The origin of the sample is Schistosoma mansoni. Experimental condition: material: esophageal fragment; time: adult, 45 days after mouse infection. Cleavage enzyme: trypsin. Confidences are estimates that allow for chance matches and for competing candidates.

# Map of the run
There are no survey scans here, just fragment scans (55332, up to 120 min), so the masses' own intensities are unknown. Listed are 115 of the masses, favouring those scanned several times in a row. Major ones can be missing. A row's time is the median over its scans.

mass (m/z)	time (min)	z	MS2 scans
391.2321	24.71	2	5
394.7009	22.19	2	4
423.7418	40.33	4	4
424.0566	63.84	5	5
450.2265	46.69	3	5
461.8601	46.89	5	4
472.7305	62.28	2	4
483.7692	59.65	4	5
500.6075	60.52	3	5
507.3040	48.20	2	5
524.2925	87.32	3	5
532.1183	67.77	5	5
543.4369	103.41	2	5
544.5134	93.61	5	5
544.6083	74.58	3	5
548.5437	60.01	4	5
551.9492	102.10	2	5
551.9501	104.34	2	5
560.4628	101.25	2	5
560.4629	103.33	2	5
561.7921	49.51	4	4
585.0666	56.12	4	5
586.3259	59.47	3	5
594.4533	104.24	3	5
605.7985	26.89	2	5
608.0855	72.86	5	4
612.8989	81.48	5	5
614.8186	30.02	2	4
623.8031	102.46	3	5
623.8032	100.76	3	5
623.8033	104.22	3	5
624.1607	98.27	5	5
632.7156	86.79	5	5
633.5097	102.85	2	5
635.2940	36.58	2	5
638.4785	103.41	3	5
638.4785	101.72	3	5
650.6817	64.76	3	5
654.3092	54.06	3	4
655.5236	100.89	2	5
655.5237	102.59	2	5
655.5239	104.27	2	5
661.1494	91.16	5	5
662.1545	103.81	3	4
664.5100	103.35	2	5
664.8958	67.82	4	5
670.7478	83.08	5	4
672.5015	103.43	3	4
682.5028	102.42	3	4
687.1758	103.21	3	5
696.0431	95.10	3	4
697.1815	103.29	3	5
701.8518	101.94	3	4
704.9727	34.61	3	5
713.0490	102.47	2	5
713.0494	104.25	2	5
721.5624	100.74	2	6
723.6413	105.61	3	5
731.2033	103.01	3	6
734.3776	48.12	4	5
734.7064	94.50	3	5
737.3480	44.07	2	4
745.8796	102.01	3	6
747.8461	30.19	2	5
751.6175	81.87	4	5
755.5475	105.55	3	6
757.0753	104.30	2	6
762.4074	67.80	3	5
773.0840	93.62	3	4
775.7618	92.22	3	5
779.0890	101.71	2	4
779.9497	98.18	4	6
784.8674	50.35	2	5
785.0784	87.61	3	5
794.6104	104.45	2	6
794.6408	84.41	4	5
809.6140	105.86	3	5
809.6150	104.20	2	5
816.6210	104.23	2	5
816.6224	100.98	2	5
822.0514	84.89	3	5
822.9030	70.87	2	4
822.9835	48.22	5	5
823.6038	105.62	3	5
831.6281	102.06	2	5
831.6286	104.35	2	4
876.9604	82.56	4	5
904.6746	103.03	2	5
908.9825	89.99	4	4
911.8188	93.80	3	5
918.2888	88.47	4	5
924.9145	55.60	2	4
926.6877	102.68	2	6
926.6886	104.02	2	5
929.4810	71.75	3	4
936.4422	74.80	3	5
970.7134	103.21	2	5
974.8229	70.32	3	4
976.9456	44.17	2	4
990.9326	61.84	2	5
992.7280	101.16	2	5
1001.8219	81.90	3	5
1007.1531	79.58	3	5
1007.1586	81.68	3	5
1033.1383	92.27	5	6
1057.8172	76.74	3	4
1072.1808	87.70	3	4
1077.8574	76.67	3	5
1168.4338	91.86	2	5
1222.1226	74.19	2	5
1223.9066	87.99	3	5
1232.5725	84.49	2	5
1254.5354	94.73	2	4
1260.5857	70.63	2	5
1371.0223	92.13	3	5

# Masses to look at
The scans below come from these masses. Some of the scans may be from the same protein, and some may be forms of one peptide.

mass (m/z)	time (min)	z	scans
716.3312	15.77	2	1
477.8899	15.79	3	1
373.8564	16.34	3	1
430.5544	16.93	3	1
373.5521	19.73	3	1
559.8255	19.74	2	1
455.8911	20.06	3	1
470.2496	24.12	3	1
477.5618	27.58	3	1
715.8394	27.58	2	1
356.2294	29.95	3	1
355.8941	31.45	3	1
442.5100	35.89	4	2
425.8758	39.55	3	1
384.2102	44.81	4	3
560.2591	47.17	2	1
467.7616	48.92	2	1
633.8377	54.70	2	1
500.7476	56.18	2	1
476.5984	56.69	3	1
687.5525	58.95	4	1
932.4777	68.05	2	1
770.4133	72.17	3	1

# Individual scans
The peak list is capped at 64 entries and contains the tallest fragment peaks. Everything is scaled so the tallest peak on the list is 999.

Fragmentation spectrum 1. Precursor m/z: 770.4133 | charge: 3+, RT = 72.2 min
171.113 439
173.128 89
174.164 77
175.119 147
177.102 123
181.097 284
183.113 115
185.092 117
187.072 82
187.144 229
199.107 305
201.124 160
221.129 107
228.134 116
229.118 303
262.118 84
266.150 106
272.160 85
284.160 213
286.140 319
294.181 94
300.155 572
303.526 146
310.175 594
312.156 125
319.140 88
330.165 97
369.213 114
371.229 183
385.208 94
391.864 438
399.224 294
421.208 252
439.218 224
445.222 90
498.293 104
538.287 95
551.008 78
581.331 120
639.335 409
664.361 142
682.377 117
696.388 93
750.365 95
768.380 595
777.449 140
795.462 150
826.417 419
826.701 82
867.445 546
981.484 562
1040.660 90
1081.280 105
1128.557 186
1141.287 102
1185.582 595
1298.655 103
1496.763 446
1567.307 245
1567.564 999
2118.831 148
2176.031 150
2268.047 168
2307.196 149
Peptide: LGEVVTTIPTIGFNVETVEYK 99%
Peaks accounted for:
- y6, 768.380
- y10, 1185.582
- y2, 310.175
- b3, 300.155
- y8, 981.484
- y7, 867.445
- y13, 1496.763
- b2, 171.113
- y5, 639.335
- internal GEV, 286.140
- internal PT, 199.107
- internal EV, 229.118
- b4, 399.224
- internal PT-H2O, 181.097
- y3-H2O, 421.208
- y3, 439.218
- y9, 1128.557
- a4, 371.229
- internal VT, 201.124
- b8-H2O, 795.462
- internal VET-H2O, 312.156
- b6-H2O, 581.331
- b7-H2O, 682.377
- internal VT-H2O, 183.113
- internal PTIG, 369.213
- b5, 498.293
- y11, 1298.655
- internal VET, 330.165
- y4, 538.287
- y6-H2O, 750.365
- internal GEVV, 385.208
- internal VT-CO, 173.128
- internal GFN, 319.140
- a3, 272.160
- internal FN, 262.118
- internal GE, 187.072

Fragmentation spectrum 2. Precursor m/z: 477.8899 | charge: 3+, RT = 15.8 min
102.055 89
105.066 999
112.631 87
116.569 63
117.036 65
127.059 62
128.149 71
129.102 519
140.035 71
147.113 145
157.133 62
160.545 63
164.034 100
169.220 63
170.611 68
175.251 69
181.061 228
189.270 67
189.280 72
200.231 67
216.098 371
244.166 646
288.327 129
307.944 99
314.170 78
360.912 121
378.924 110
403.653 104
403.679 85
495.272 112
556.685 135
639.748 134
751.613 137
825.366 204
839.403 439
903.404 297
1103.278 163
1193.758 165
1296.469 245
Peptide: SQEAISSSM[+15.9949]HNPK 90%
Peaks accounted for:
- y2, 244.166
- y1-H2O, 129.102
- y8-CH4SO, 839.403
- b2, 216.098
- y8, 903.404
- y1, 147.113
- y4, 495.272
- Imm-E, 102.055
- internal EAI, 314.170

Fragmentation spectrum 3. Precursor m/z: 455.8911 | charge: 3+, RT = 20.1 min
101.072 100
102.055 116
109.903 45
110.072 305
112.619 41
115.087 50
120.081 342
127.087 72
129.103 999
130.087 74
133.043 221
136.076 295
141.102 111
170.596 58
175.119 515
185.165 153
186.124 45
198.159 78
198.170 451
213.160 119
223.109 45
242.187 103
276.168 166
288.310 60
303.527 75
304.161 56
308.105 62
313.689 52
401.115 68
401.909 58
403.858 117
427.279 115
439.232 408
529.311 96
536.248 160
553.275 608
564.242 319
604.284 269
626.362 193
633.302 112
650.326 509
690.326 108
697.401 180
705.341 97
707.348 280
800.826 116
Peptide: LKQEC[+57.0215]GPNYTR 98%
Peaks accounted for:
- y4, 553.275
- y1, 175.119
- y5, 650.326
- y3, 439.232
- Imm-Y, 136.076
- y6, 707.348
- Imm-C(cam), 133.043
- y2, 276.168
- y4-NH3, 536.248
- Imm-E, 102.055
- y5-NH3, 633.302
- y6-NH3, 690.326
- b2, 242.187
- Imm-Q, 101.072

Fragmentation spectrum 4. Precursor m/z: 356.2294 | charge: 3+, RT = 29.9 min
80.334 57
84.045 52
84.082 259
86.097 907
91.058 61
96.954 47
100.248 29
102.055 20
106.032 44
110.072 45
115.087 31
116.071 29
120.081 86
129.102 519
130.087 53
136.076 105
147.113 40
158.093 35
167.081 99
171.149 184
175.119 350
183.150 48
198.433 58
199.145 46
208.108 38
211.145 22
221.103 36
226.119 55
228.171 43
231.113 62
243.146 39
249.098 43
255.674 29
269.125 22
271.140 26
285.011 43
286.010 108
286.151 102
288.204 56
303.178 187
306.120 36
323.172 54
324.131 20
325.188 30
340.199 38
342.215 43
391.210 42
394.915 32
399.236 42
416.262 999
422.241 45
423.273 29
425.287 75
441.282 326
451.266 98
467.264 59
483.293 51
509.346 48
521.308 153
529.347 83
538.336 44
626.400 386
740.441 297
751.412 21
Peptide: VVKNPLIQR 99%
Peaks accounted for:
- y3, 416.262
- Imm-L/I, 86.097
- y5, 626.400
- y1, 175.119
- b4, 441.282
- y6, 740.441
- Imm-K-NH3, 84.082
- y2, 303.178
- a2, 171.149
- b5-NH3, 521.308
- y2-NH3, 286.151
- y4, 529.347
- Imm-Q-NH3, 84.045
- internal PL-CO, 183.150
- b2, 199.145
- b5, 538.336
- internal VK, 228.171
- internal VKN, 342.215
- y3-NH3, 399.236
- internal KN, 243.146
- internal KNP, 340.199
- y1-NH3, 158.093
- internal NPL, 325.188
- b4-H2O, 423.273
- internal PL, 211.145

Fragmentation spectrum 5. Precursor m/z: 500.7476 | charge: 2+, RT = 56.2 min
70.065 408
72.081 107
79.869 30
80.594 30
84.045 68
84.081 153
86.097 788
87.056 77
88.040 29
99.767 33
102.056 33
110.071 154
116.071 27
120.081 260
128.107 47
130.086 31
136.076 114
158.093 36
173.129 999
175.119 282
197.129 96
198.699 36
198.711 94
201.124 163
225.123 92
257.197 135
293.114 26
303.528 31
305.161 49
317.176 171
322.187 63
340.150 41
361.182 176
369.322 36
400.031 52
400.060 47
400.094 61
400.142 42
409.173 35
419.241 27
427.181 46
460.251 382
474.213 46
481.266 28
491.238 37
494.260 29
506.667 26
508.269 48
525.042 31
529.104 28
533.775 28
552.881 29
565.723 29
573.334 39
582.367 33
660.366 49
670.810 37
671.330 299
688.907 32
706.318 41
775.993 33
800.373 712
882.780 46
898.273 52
Peptide: SIEYWFR 99%
Peaks accounted for:
- a2, 173.129
- Imm-L/I, 86.097
- y5, 800.373
- y4, 671.330
- y1, 175.119
- Imm-F, 120.081
- b2, 201.124
- Imm-Y, 136.076
- Imm-E-H2O, 84.045
- y2, 322.187
- y2-NH3, 305.161
- y3, 508.269
- y3-NH3, 491.238
- y1-NH3, 158.093
- Imm-E, 102.056
- internal EY, 293.114

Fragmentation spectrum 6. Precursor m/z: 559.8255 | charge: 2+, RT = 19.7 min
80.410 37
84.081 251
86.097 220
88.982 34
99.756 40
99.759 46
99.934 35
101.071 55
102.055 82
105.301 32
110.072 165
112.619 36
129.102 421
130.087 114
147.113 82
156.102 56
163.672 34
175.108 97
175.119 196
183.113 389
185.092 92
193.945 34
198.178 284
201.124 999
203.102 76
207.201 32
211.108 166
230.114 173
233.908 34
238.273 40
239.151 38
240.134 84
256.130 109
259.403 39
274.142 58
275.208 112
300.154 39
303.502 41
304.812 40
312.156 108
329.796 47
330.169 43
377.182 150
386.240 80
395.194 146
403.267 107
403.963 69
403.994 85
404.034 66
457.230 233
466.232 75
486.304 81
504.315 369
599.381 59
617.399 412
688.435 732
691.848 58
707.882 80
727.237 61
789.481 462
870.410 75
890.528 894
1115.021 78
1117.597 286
Peptide: EVTTAITQKK 99%
Peaks accounted for:
- a2, 201.124
- y8, 890.528
- y6, 688.435
- y7, 789.481
- y1-H2O, 129.102
- y5, 617.399
- y4, 504.315
- Imm-K-NH3, 84.081
- Imm-L/I, 86.097
- internal TQ, 230.114
- b2-H2O, 211.108
- y1-NH3, 130.087
- y2, 275.208
- internal TTA-H2O, 256.130
- b3-H2O, 312.156
- y3, 403.267
- internal TT-CO, 175.108
- internal TT-H2O, 185.092
- a1, 102.055
- y1, 147.113
- y4-H2O, 486.304
- y3-NH3, 386.240
- internal TT, 203.102
- internal TTA, 274.142
- Imm-Q, 101.071
- b3, 330.169

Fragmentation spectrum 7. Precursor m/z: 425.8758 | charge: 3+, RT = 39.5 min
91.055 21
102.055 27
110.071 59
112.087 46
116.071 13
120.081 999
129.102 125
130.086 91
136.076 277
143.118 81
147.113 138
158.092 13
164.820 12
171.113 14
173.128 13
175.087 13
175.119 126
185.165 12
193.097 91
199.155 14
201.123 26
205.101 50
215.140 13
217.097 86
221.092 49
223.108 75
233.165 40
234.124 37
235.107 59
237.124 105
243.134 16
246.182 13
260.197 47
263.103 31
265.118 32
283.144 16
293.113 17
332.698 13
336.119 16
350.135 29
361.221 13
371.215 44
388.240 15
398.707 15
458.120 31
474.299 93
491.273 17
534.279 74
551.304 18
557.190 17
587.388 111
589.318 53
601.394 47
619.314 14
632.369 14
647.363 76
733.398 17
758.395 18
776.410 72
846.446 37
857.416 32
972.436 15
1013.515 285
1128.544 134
Peptide: FDGYELYGRR 99%
Peaks accounted for:
- Imm-F, 120.081
- y8, 1013.515
- Imm-Y, 136.076
- y9, 1128.544
- y1, 175.119
- internal GY-CO, 193.097
- y5-NH3, 647.363
- y4-NH3, 534.279
- y6-NH3, 776.410
- a2, 235.107
- internal GY, 221.092
- Imm-R-NH3, 112.087
- y3-NH3, 371.215
- internal YE-CO, 265.118
- b2, 263.103
- internal GYE, 350.135
- Imm-E, 102.055
- y4, 551.304
- internal YE, 293.113
- internal EL, 243.134
- internal DGY, 336.119
- y3, 388.240
- y5++, 332.698
- internal EL-CO, 215.140
- y1-NH3, 158.092

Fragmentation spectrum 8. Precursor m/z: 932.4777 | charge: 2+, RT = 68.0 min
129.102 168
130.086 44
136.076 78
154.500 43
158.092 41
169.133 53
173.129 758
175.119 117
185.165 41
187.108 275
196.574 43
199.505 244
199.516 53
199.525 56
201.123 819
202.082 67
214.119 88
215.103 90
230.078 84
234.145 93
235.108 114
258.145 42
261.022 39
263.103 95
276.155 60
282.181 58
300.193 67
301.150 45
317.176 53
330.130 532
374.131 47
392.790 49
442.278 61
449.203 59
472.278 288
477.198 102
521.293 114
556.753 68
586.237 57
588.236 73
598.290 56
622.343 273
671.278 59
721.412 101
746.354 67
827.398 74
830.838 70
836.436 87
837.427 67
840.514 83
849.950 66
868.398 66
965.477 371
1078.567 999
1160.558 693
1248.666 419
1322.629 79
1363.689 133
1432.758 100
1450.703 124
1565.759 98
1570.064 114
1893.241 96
Peptide: SLVNSDGILEDVTSSISK 99%
Peaks accounted for:
- y10, 1078.567
- b2, 201.123
- a2, 173.129
- y12, 1248.666
- y9, 965.477
- y6, 622.343
- y1-H2O, 129.102
- y13, 1363.689
- y5, 521.293
- y7, 721.412
- y2, 234.145
- internal VN, 214.119
- y8, 836.436
- b3, 300.193
- internal NS, 202.082
- b3-H2O, 282.181
- b6-H2O, 598.290
- internal NSDG, 374.131
- internal VNS, 301.150
- y1-NH3, 130.086
Apparently also in the isolation window: DVDFLDPNDFNTPVEK, 2+, precursor 932.94. Ions: b2 215.103, y2 276.155, b3 330.130, y4 472.278, b4 477.198, y10 1160.558

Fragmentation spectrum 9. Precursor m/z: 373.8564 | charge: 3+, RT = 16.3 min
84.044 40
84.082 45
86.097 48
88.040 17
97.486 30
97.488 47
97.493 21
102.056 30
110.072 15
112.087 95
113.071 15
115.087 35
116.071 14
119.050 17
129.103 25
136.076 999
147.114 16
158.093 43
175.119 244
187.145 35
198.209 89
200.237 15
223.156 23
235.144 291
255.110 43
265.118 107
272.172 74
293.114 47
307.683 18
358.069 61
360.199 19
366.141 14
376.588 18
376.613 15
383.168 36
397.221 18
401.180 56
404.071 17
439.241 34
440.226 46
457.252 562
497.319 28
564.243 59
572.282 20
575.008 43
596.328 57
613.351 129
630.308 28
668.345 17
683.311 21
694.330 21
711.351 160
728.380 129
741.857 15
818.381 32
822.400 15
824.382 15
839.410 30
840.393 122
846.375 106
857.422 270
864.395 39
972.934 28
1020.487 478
Peptide: VYEDRPGQR 99%
Peaks accounted for:
- Imm-Y, 136.076
- y4, 457.252
- y8, 1020.487
- a2, 235.144
- y7, 857.422
- y1, 175.119
- y6-NH3, 711.351
- y5, 613.351
- y6, 728.380
- y7-NH3, 840.393
- internal YE-CO, 265.118
- Imm-R-NH3, 112.087
- internal YEDR, 564.243
- y5-NH3, 596.328
- internal EDR, 401.180
- internal YE, 293.114
- y4-NH3, 440.226
- y1-NH3, 158.093
- Imm-E-H2O, 84.044
- internal EDR-H2O, 383.168
- y4-H2O, 439.241
- Imm-E, 102.056
- y7-H2O, 839.410
- y3, 360.199
- Imm-D, 88.040

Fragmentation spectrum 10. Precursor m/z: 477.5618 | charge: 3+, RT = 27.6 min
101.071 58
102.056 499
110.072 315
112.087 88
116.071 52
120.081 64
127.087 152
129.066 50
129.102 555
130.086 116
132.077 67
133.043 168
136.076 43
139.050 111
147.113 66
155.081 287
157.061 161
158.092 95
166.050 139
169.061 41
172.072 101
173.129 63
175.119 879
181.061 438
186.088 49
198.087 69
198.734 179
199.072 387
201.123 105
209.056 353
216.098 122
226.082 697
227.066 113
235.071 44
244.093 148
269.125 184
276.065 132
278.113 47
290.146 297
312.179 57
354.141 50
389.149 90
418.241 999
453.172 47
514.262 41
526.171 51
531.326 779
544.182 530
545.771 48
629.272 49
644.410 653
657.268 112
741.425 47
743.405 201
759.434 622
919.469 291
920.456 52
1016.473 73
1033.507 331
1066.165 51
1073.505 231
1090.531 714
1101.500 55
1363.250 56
Peptide: ENPGNC[+57.0215]DLIKDR 99%
Peaks accounted for:
- y3, 418.241
- y1, 175.119
- y4, 531.326
- y9, 1090.531
- b2-H2O, 226.082
- y5, 644.410
- y6, 759.434
- internal PGNC[+57.0215]D, 544.182
- a1, 102.056
- y8, 1033.507
- y2, 290.146
- y7, 919.469
- internal PG, 155.081
- y9-NH3, 1073.505
- internal NPG, 269.125
- Imm-C(cam), 133.043
- internal PG-CO, 127.087
- b2, 244.093
- internal C[+57.0215]D, 276.065
- a2, 216.098
- b2-NH3, 227.066
- internal PGNC[+57.0215]DL, 657.268
- internal GN, 172.072
- y1-NH3, 158.092
- internal C[+57.0215]DL, 389.149
- Imm-R-NH3, 112.087
- y9++, 545.771
- y6-H2O, 741.425

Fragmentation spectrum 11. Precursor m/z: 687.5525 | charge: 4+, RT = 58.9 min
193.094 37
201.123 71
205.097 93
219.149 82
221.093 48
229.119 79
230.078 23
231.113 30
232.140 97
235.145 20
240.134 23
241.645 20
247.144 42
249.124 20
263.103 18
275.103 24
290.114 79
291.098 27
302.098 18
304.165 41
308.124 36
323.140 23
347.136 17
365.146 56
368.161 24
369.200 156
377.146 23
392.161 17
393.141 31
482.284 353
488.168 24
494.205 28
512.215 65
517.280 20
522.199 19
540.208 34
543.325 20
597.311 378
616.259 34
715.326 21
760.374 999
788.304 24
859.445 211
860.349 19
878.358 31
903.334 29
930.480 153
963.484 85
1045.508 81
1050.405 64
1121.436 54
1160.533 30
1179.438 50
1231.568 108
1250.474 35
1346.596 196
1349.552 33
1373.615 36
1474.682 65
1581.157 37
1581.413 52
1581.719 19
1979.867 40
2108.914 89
Peptide: N[+0.9840]GYGFVEFDNEKDADDAVYDLHGR 95%
Peaks accounted for:
- y6, 760.374
- y5, 597.311
- y4, 482.284
- y7, 859.445
- y12, 1346.596
- y3, 369.200
- y8, 930.480
- y11, 1231.568
- y2, 232.140
- internal GF, 205.097
- y18, 2108.914
- internal FV-CO, 219.149
- y9, 1045.508
- internal VE, 229.119
- internal VE-CO, 201.123
- y13, 1474.682
- a5, 512.215
- a4, 365.146
- internal GY, 221.093
- internal FV, 247.144
- internal GFV, 304.165
- y17, 1979.867
- a3, 308.124
- b5, 540.208
- b4, 393.141
- y10, 1160.533
- internal YGF, 368.161
- internal DN, 230.078
- internal FDN, 377.146
- y4++, 241.645
- b5-H2O, 522.199
- internal DAD, 302.098
- internal FD, 263.103

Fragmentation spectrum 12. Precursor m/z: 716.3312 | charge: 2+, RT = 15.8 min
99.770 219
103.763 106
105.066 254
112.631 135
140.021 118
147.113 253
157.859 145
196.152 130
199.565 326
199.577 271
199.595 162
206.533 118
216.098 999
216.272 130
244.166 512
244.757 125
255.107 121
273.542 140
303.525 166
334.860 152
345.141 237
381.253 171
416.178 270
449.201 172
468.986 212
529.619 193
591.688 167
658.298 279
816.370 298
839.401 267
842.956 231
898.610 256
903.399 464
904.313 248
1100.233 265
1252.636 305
Same neutral mass as scan 2, at another charge and at about the same time. Shared peaks include that scan's b2, y1, y2 and y8.
Peptide: SQEAISSSM[+15.9949]HNPK 99%
Peaks accounted for:
- b2, 216.098
- y2, 244.166
- y8, 903.399
- y7, 816.370
- b4, 416.178
- y8-CH4SO, 839.401
- y1, 147.113
- b3, 345.141

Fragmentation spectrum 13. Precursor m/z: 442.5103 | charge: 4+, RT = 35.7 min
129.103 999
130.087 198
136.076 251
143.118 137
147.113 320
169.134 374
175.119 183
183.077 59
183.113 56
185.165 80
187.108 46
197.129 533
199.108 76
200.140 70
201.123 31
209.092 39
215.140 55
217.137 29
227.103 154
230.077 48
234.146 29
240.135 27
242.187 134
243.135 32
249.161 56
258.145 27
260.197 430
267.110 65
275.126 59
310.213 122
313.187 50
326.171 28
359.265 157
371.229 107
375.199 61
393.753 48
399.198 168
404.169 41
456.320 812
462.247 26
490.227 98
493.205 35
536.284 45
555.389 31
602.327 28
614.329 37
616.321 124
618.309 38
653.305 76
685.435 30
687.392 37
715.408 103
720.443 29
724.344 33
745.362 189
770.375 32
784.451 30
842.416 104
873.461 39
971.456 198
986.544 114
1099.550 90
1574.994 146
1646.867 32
Peptide: IKEIVHHEPEVPVIK 99%
Peaks accounted for:
- y1-H2O, 129.103
- y4, 456.320
- y2, 260.197
- y1, 147.113
- y1-NH3, 130.087
- y3, 359.265
- b2, 242.187
- internal PVI, 310.213
- b8, 986.544
- b3, 371.229
- internal HHE, 404.169
- internal HEPE, 493.205
- y5, 555.389
- b4-NH3++, 234.146
- b6, 720.443
- internal PEV, 326.171

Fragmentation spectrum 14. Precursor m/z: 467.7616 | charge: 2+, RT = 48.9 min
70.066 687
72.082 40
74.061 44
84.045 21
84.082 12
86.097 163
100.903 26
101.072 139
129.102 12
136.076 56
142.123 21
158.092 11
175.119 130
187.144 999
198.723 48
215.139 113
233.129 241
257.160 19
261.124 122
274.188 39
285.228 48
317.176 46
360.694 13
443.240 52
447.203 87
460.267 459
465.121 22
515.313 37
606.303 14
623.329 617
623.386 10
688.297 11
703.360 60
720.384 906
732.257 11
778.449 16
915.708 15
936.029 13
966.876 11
Peptide: TLPYWVR 99%
Peaks accounted for:
- a2, 187.144
- y5, 720.384
- Imm-P, 70.066
- y4, 623.329
- y3, 460.267
- internal PY-CO, 233.129
- Imm-L/I, 86.097
- y1, 175.119
- internal PY, 261.124
- b2, 215.139
- internal PYW, 447.203
- y5-NH3, 703.360
- Imm-Y, 136.076
- y3-NH3, 443.240
- a1, 74.061
- Imm-V, 72.082
- y2, 274.188
- y2-NH3, 257.160
- y4-NH3, 606.303
- y5++, 360.694
- y1-NH3, 158.092

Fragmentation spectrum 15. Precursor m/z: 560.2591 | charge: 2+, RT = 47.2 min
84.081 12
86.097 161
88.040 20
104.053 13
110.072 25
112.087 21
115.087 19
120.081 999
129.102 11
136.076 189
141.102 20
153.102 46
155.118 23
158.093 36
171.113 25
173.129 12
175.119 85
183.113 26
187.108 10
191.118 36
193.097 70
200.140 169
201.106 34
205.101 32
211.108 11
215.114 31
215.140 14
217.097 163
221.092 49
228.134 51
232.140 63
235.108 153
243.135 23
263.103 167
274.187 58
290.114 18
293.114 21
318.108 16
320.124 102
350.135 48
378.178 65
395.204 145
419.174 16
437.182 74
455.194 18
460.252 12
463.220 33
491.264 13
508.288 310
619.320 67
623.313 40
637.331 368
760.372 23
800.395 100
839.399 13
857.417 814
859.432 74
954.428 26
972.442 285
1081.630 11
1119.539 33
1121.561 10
Against scan 7, this peptide measures about 156.10 Da lighter. The peaks in common include scan 7's b2 and y1. Shifted by that mass: scan 7's y3 to 232.140 (y2 here), y4 to 395.204 (y3 here), y8 to 857.417 (y7 here), y9 to 972.442 (y8 here).
Peptide: FDGYELYGR 99%
Peaks accounted for:
- Imm-F, 120.081
- y7, 857.417
- y5, 637.331
- y4, 508.288
- y8, 972.442
- Imm-Y, 136.076
- b2, 263.103
- Imm-L/I, 86.097
- a2, 235.108
- y3, 395.204
- b3, 320.124
- y6, 800.395
- y1, 175.119
- internal GY-CO, 193.097
- y5-H2O, 619.320
- y3-NH3, 378.178
- y2, 232.140
- internal GY, 221.092
- internal GYE, 350.135
- y1-NH3, 158.093
- internal GYEL, 463.220
- y2-NH3, 215.114
- y8-H2O, 954.428
- internal EL, 243.135
- Imm-R-NH3, 112.087
- internal YE, 293.114
- Imm-D, 88.040
- internal EL-CO, 215.140
- y4-NH3, 491.264
- y7-H2O, 839.399

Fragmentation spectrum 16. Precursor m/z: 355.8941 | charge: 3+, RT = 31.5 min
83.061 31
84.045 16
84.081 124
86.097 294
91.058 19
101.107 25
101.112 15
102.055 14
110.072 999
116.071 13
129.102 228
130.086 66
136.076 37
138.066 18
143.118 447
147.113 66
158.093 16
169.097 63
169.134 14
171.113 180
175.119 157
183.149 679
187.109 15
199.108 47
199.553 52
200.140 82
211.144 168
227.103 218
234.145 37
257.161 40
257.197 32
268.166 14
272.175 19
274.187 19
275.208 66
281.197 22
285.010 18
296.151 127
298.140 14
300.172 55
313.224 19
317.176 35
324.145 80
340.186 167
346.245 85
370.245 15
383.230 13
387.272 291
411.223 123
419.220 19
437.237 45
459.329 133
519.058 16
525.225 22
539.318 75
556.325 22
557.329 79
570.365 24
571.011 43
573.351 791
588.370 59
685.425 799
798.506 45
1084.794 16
Peptide: VAPLPEIAKK 99%
Peaks accounted for:
- y6, 685.425
- a2, 143.118
- Imm-L/I, 86.097
- y1-H2O, 129.102
- b2, 171.113
- internal LPE, 340.186
- y4, 459.329
- Imm-K-NH3, 84.081
- internal PEIA, 411.223
- y3, 346.245
- internal PEIAK, 539.318
- y1-NH3, 130.086
- y2, 275.208
- y1, 147.113
- y5, 588.370
- internal PLPE, 437.237
- y7, 798.506
- y2-H2O, 257.197
- Imm-K, 101.107
- y5-H2O, 570.365
- internal IAK, 313.224
- Imm-E-H2O, 84.045
- Imm-E, 102.055
- b3, 268.166

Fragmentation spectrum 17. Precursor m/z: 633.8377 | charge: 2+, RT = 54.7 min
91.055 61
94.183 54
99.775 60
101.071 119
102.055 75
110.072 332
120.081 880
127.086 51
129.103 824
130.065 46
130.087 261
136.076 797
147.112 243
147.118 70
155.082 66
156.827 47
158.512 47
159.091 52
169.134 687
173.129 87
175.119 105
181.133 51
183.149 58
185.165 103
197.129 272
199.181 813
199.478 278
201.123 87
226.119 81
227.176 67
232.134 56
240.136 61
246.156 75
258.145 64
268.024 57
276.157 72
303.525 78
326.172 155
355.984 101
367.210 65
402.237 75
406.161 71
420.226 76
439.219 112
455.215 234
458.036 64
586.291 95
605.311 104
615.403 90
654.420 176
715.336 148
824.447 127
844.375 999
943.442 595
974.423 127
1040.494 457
Peptide: LIPVEEFYEK 99%
Peaks accounted for:
- y6, 844.375
- Imm-F, 120.081
- y1-H2O, 129.103
- a2, 199.181
- Imm-Y, 136.076
- internal PV-CO, 169.134
- y7, 943.442
- y8, 1040.494
- internal PV, 197.129
- y1-NH3, 130.087
- y1, 147.112
- internal PVEE, 455.215
- internal PVE, 326.172
- y5, 715.336
- y3, 439.219
- y4, 586.291
- Imm-E, 102.055
- y2, 276.157
- internal EEF, 406.161
- b2, 227.176
- y2-H2O, 258.145

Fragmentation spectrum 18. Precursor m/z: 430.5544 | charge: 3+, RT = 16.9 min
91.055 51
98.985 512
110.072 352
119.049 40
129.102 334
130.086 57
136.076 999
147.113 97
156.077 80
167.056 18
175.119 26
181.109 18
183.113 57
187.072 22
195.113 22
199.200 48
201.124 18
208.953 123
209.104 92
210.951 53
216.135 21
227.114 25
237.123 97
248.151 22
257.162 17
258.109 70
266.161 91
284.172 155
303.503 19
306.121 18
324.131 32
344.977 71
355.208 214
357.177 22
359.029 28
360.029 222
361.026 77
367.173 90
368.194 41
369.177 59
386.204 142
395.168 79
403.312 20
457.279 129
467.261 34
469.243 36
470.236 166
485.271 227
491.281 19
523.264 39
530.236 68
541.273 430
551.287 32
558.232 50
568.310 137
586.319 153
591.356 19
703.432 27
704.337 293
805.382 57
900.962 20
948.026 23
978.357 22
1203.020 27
Peptide: KAGEVTYADAHK 99%
Peaks accounted for:
- Imm-Y, 136.076
- y5, 541.273
- Imm-H, 110.072
- y1-H2O, 129.102
- y6, 704.337
- b5, 485.271
- y3, 355.208
- y4, 470.236
- y2, 284.172
- b6, 586.319
- b4, 386.204
- b6-H2O, 568.310
- a5, 457.279
- y1, 147.113
- internal AH, 209.104
- y2-H2O, 266.161
- internal ADAH, 395.168
- internal AGE, 258.109
- b4-NH3, 369.177
- y7, 805.382
- y1-NH3, 130.086
- b2-NH3, 183.113
- b4-H2O, 368.194
- y5-H2O, 523.264
- b5-H2O, 467.261
- internal DAH, 324.131
- internal GE, 187.072
- internal AGEV, 357.177
- internal VT, 201.124
- internal AH-CO, 181.109
- b3, 257.162

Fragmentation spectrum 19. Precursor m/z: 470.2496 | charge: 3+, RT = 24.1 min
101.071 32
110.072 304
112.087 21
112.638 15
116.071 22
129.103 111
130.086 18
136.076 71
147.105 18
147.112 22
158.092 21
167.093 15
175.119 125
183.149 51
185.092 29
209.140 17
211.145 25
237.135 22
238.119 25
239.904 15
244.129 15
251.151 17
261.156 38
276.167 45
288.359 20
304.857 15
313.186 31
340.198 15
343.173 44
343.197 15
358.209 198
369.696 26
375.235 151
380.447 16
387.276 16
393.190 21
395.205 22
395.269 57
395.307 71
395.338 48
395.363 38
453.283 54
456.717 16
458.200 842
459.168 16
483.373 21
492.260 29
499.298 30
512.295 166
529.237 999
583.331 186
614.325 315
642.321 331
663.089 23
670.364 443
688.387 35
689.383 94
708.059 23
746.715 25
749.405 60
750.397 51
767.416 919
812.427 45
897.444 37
Peptide: RADDAIPSAHVTR 99%
Peaks accounted for:
- b5, 529.237
- y7, 767.416
- b4, 458.200
- y6, 670.364
- b6, 642.321
- a6, 614.325
- Imm-H, 110.072
- y3-NH3, 358.209
- y5, 583.331
- y4, 512.295
- y3, 375.235
- y1, 175.119
- y7-H2O, 749.405
- y7-NH3, 750.397
- internal IP-CO, 183.149
- y2, 276.167
- b3, 343.173
- b9, 897.444
- internal PS, 185.092
- internal PSAHV, 492.260
- internal IP, 211.145
- internal HV, 237.135
- internal SAHV, 395.205
- y1-NH3, 158.092
- internal PSAH, 393.190
- Imm-R-NH3, 112.087
- internal HV-CO, 209.140

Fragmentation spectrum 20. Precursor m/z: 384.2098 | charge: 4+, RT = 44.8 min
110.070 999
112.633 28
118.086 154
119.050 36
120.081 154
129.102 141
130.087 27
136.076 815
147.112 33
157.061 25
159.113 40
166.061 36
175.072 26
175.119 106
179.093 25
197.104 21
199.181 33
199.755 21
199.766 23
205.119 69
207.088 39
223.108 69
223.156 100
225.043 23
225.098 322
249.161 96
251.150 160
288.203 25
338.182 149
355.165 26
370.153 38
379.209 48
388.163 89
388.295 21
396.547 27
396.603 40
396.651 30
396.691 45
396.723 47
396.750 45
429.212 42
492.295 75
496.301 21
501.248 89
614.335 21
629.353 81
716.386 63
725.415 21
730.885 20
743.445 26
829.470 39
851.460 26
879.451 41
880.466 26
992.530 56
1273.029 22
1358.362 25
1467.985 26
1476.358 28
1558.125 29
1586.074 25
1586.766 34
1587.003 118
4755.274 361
Peptide: LYSHIIQHIHSSV 99%
Peaks accounted for:
- Imm-H, 110.070
- Imm-Y, 136.076
- internal SH, 225.098
- internal HI, 251.150
- y1, 118.086
- internal SHI, 338.182
- internal HI-CO, 223.156
- a2, 249.161
- internal YSH, 388.163
- b4, 501.248
- internal HIIQ, 492.295
- y2, 205.119
- b8, 992.530
- internal IQH, 379.209
- y4, 429.212
- internal SH-H2O, 207.088
- internal YSH-H2O, 370.153
- internal SS, 175.072
- internal SS-H2O, 157.061
- internal SH-CO, 197.104
- b5, 614.335

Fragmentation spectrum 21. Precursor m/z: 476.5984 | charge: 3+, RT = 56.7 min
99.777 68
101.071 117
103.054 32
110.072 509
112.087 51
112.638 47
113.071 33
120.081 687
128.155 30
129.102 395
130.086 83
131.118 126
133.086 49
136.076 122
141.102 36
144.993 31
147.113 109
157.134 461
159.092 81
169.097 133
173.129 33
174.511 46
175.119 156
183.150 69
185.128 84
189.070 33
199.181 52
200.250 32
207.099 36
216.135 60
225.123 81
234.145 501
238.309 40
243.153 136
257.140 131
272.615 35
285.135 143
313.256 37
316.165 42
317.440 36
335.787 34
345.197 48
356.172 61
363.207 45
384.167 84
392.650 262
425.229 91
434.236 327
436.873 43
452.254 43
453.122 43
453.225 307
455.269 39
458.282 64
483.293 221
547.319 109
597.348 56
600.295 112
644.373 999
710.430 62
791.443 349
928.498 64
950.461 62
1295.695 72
Peptide: ALPAFHFPLGTTR 99%
Peaks accounted for:
- y6, 644.373
- Imm-F, 120.081
- Imm-H, 110.072
- a2, 157.134
- y7, 791.443
- y4, 434.236
- internal PAFH, 453.225
- y1, 175.119
- internal FH, 285.135
- internal PA, 169.097
- internal FH-CO, 257.140
- internal PAFHF, 600.295
- y5, 547.319
- b2, 185.128
- y8, 928.498
- internal AFH, 356.172
- Imm-R-NH3, 112.087
- internal PAF, 316.165
- internal PA-CO, 141.102

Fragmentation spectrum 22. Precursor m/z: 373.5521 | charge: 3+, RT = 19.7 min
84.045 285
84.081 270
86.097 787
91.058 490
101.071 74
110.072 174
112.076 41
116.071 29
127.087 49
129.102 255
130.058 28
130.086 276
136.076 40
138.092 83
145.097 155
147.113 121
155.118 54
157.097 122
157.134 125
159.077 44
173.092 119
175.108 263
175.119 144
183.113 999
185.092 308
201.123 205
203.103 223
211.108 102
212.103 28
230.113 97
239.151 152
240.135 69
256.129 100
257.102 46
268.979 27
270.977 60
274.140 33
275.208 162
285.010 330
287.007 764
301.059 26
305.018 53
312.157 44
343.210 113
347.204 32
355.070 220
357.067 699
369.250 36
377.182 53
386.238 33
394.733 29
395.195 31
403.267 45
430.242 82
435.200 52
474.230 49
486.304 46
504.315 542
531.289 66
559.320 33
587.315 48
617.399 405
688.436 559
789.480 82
Same neutral mass as scan 6, at another charge and at about the same time. Shared peaks include scan 6's y1, y2, y3, y4, y5, y6 and y7.
Peptide: EVTTAITQKK 99%
Peaks accounted for:
- Imm-L/I, 86.097
- y6, 688.436
- y4, 504.315
- y5, 617.399
- Imm-E-H2O, 84.045
- y1-NH3, 130.086
- Imm-K-NH3, 84.081
- y1-H2O, 129.102
- a2, 201.123
- y2, 275.208
- y1, 147.113
- b2-H2O, 211.108
- internal TTA-H2O, 256.129
- y7, 789.480
- Imm-Q, 101.071
- y4-H2O, 486.304
- y3, 403.267
- b3-H2O, 312.157
- y3-NH3, 386.238
- internal TTA, 274.140

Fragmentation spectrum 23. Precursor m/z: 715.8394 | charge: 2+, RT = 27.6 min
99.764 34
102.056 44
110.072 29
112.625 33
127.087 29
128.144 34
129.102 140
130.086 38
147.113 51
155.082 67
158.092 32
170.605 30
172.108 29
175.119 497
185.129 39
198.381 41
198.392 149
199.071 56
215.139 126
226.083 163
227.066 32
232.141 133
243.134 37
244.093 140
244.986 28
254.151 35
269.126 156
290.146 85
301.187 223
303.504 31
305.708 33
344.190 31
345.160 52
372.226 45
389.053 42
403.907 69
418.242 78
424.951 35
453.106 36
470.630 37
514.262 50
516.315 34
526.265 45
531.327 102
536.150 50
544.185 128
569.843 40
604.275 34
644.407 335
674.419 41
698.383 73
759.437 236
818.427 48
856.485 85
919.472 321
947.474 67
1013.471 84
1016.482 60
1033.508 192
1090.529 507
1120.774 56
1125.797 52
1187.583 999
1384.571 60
Same neutral mass as scan 10, at another charge and at about the same time. The peaks in common include that scan's y2, y3, y4, y5, y6, y7, y8 and y9.
Peptide: ENPGNC[+57.0215]DLIKDR 99%
Peaks accounted for:
- y10, 1187.583
- y9, 1090.529
- y1, 175.119
- y5, 644.407
- y7, 919.472
- y6, 759.437
- y8, 1033.508
- b2-H2O, 226.083
- internal NPG, 269.126
- b2, 244.093
- internal PGNC[+57.0215]D, 544.185
- y4, 531.327
- y2, 290.146
- y3, 418.242
- internal PG, 155.082
- y8-NH3, 1016.482
- a1, 102.056
- b2-NH3, 227.066
- y1-NH3, 158.092
- internal PG-CO, 127.087

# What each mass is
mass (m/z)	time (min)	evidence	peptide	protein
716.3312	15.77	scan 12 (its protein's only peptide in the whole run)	SQEAISSSM[+15.9949]HNPK	Small integral membrane protein 12 (G4VJX3) (rests on one peptide)
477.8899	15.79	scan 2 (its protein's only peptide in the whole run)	SQEAISSSM[+15.9949]HNPK	Small integral membrane protein 12 (G4VJX3) (rests on one peptide)
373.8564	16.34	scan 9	VYEDRPGQR	Putative arginine/serine-rich splicing factor (A0A3Q0KEI3)
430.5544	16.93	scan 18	KAGEVTYADAHK	Putative arginine/serine-rich splicing factor (A0A3Q0KEI3)
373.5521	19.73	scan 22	EVTTAITQKK	60S ribosomal protein L7a (A0A3Q0KV34)
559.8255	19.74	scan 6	EVTTAITQKK	60S ribosomal protein L7a (A0A3Q0KV34)
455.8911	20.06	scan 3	LKQEC[+57.0215]GPNYTR	Putative cullin (G4VC71)
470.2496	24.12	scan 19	RADDAIPSAHVTR	26S proteasome non-ATPase regulatory subunit 8 (G4M1T7)
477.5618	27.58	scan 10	ENPGNC[+57.0215]DLIKDR	Glycos_transf_1 domain-containing protein (A0A5K4F0U1)
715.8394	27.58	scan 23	ENPGNC[+57.0215]DLIKDR	Glycos_transf_1 domain-containing protein (A0A5K4F0U1)
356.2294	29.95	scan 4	VVKNPLIQR	60S ribosomal protein L7a (A0A3Q0KV34)
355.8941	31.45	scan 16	VAPLPEIAKK	60S ribosomal protein L7a (A0A3Q0KV34)
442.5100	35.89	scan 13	IKEIVHHEPEVPVIK	60S ribosomal protein L7a (A0A3Q0KV34)
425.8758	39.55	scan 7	FDGYELYGRR	Putative arginine/serine-rich splicing factor (A0A3Q0KEI3)
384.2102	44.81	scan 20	LYSHIIQHIHSSV	Glycos_transf_1 domain-containing protein (A0A5K4F0U1)
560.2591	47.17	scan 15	FDGYELYGR	Putative arginine/serine-rich splicing factor (A0A3Q0KEI3)
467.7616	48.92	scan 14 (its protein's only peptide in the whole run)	TLPYWVR	Large ribosomal subunit protein eL39 (A0A146MGB3) (rests on one peptide)
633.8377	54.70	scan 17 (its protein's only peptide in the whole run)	LIPVEEFYEK	Putative fms interacting protein (G4V9P7) (rests on one peptide)
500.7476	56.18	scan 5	SIEYWFR	Phosphatase 2a regulatory subunit-related (A0A3Q0KJ13)
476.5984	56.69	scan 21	ALPAFHFPLGTTR	Phosphatase 2a regulatory subunit-related (A0A3Q0KJ13)
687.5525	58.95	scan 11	N[+0.9840]GYGFVEFDNEKDADDAVYDLHGR	Putative arginine/serine-rich splicing factor (A0A3Q0KEI3)
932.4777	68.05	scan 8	SLVNSDGILEDVTSSISK	Phosphatase 2a regulatory subunit-related (A0A3Q0KJ13)
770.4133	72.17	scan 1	LGEVVTTIPTIGFNVETVEYK	ADP-ribosylation factor (G4VDJ6)

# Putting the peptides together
- Scans 4, 6, 13, 16 and 22: 4 peptides of 60S ribosomal protein L7a (A0A3Q0KV34). These scans cover residues 14-28, 35-44, 51-59 and 167-176 of its 291 residues.
- Scans 5, 8 and 21: 3 peptides of Phosphatase 2a regulatory subunit-related (A0A3Q0KJ13). These scans cover residues 421-438, 476-488 and 755-761 of its 988 residues.
- Scans 7, 9, 11, 15 and 18: 5 peptides of Putative arginine/serine-rich splicing factor (A0A3Q0KEI3). These scans cover residues 35-58, 130-141, 164-173 and 176-184 of its 371 residues.
- Scans 10, 20 and 23: 2 peptides of Glycos_transf_1 domain-containing protein (A0A5K4F0U1). These scans cover residues 293-304 and 354-366 of its 366 residues.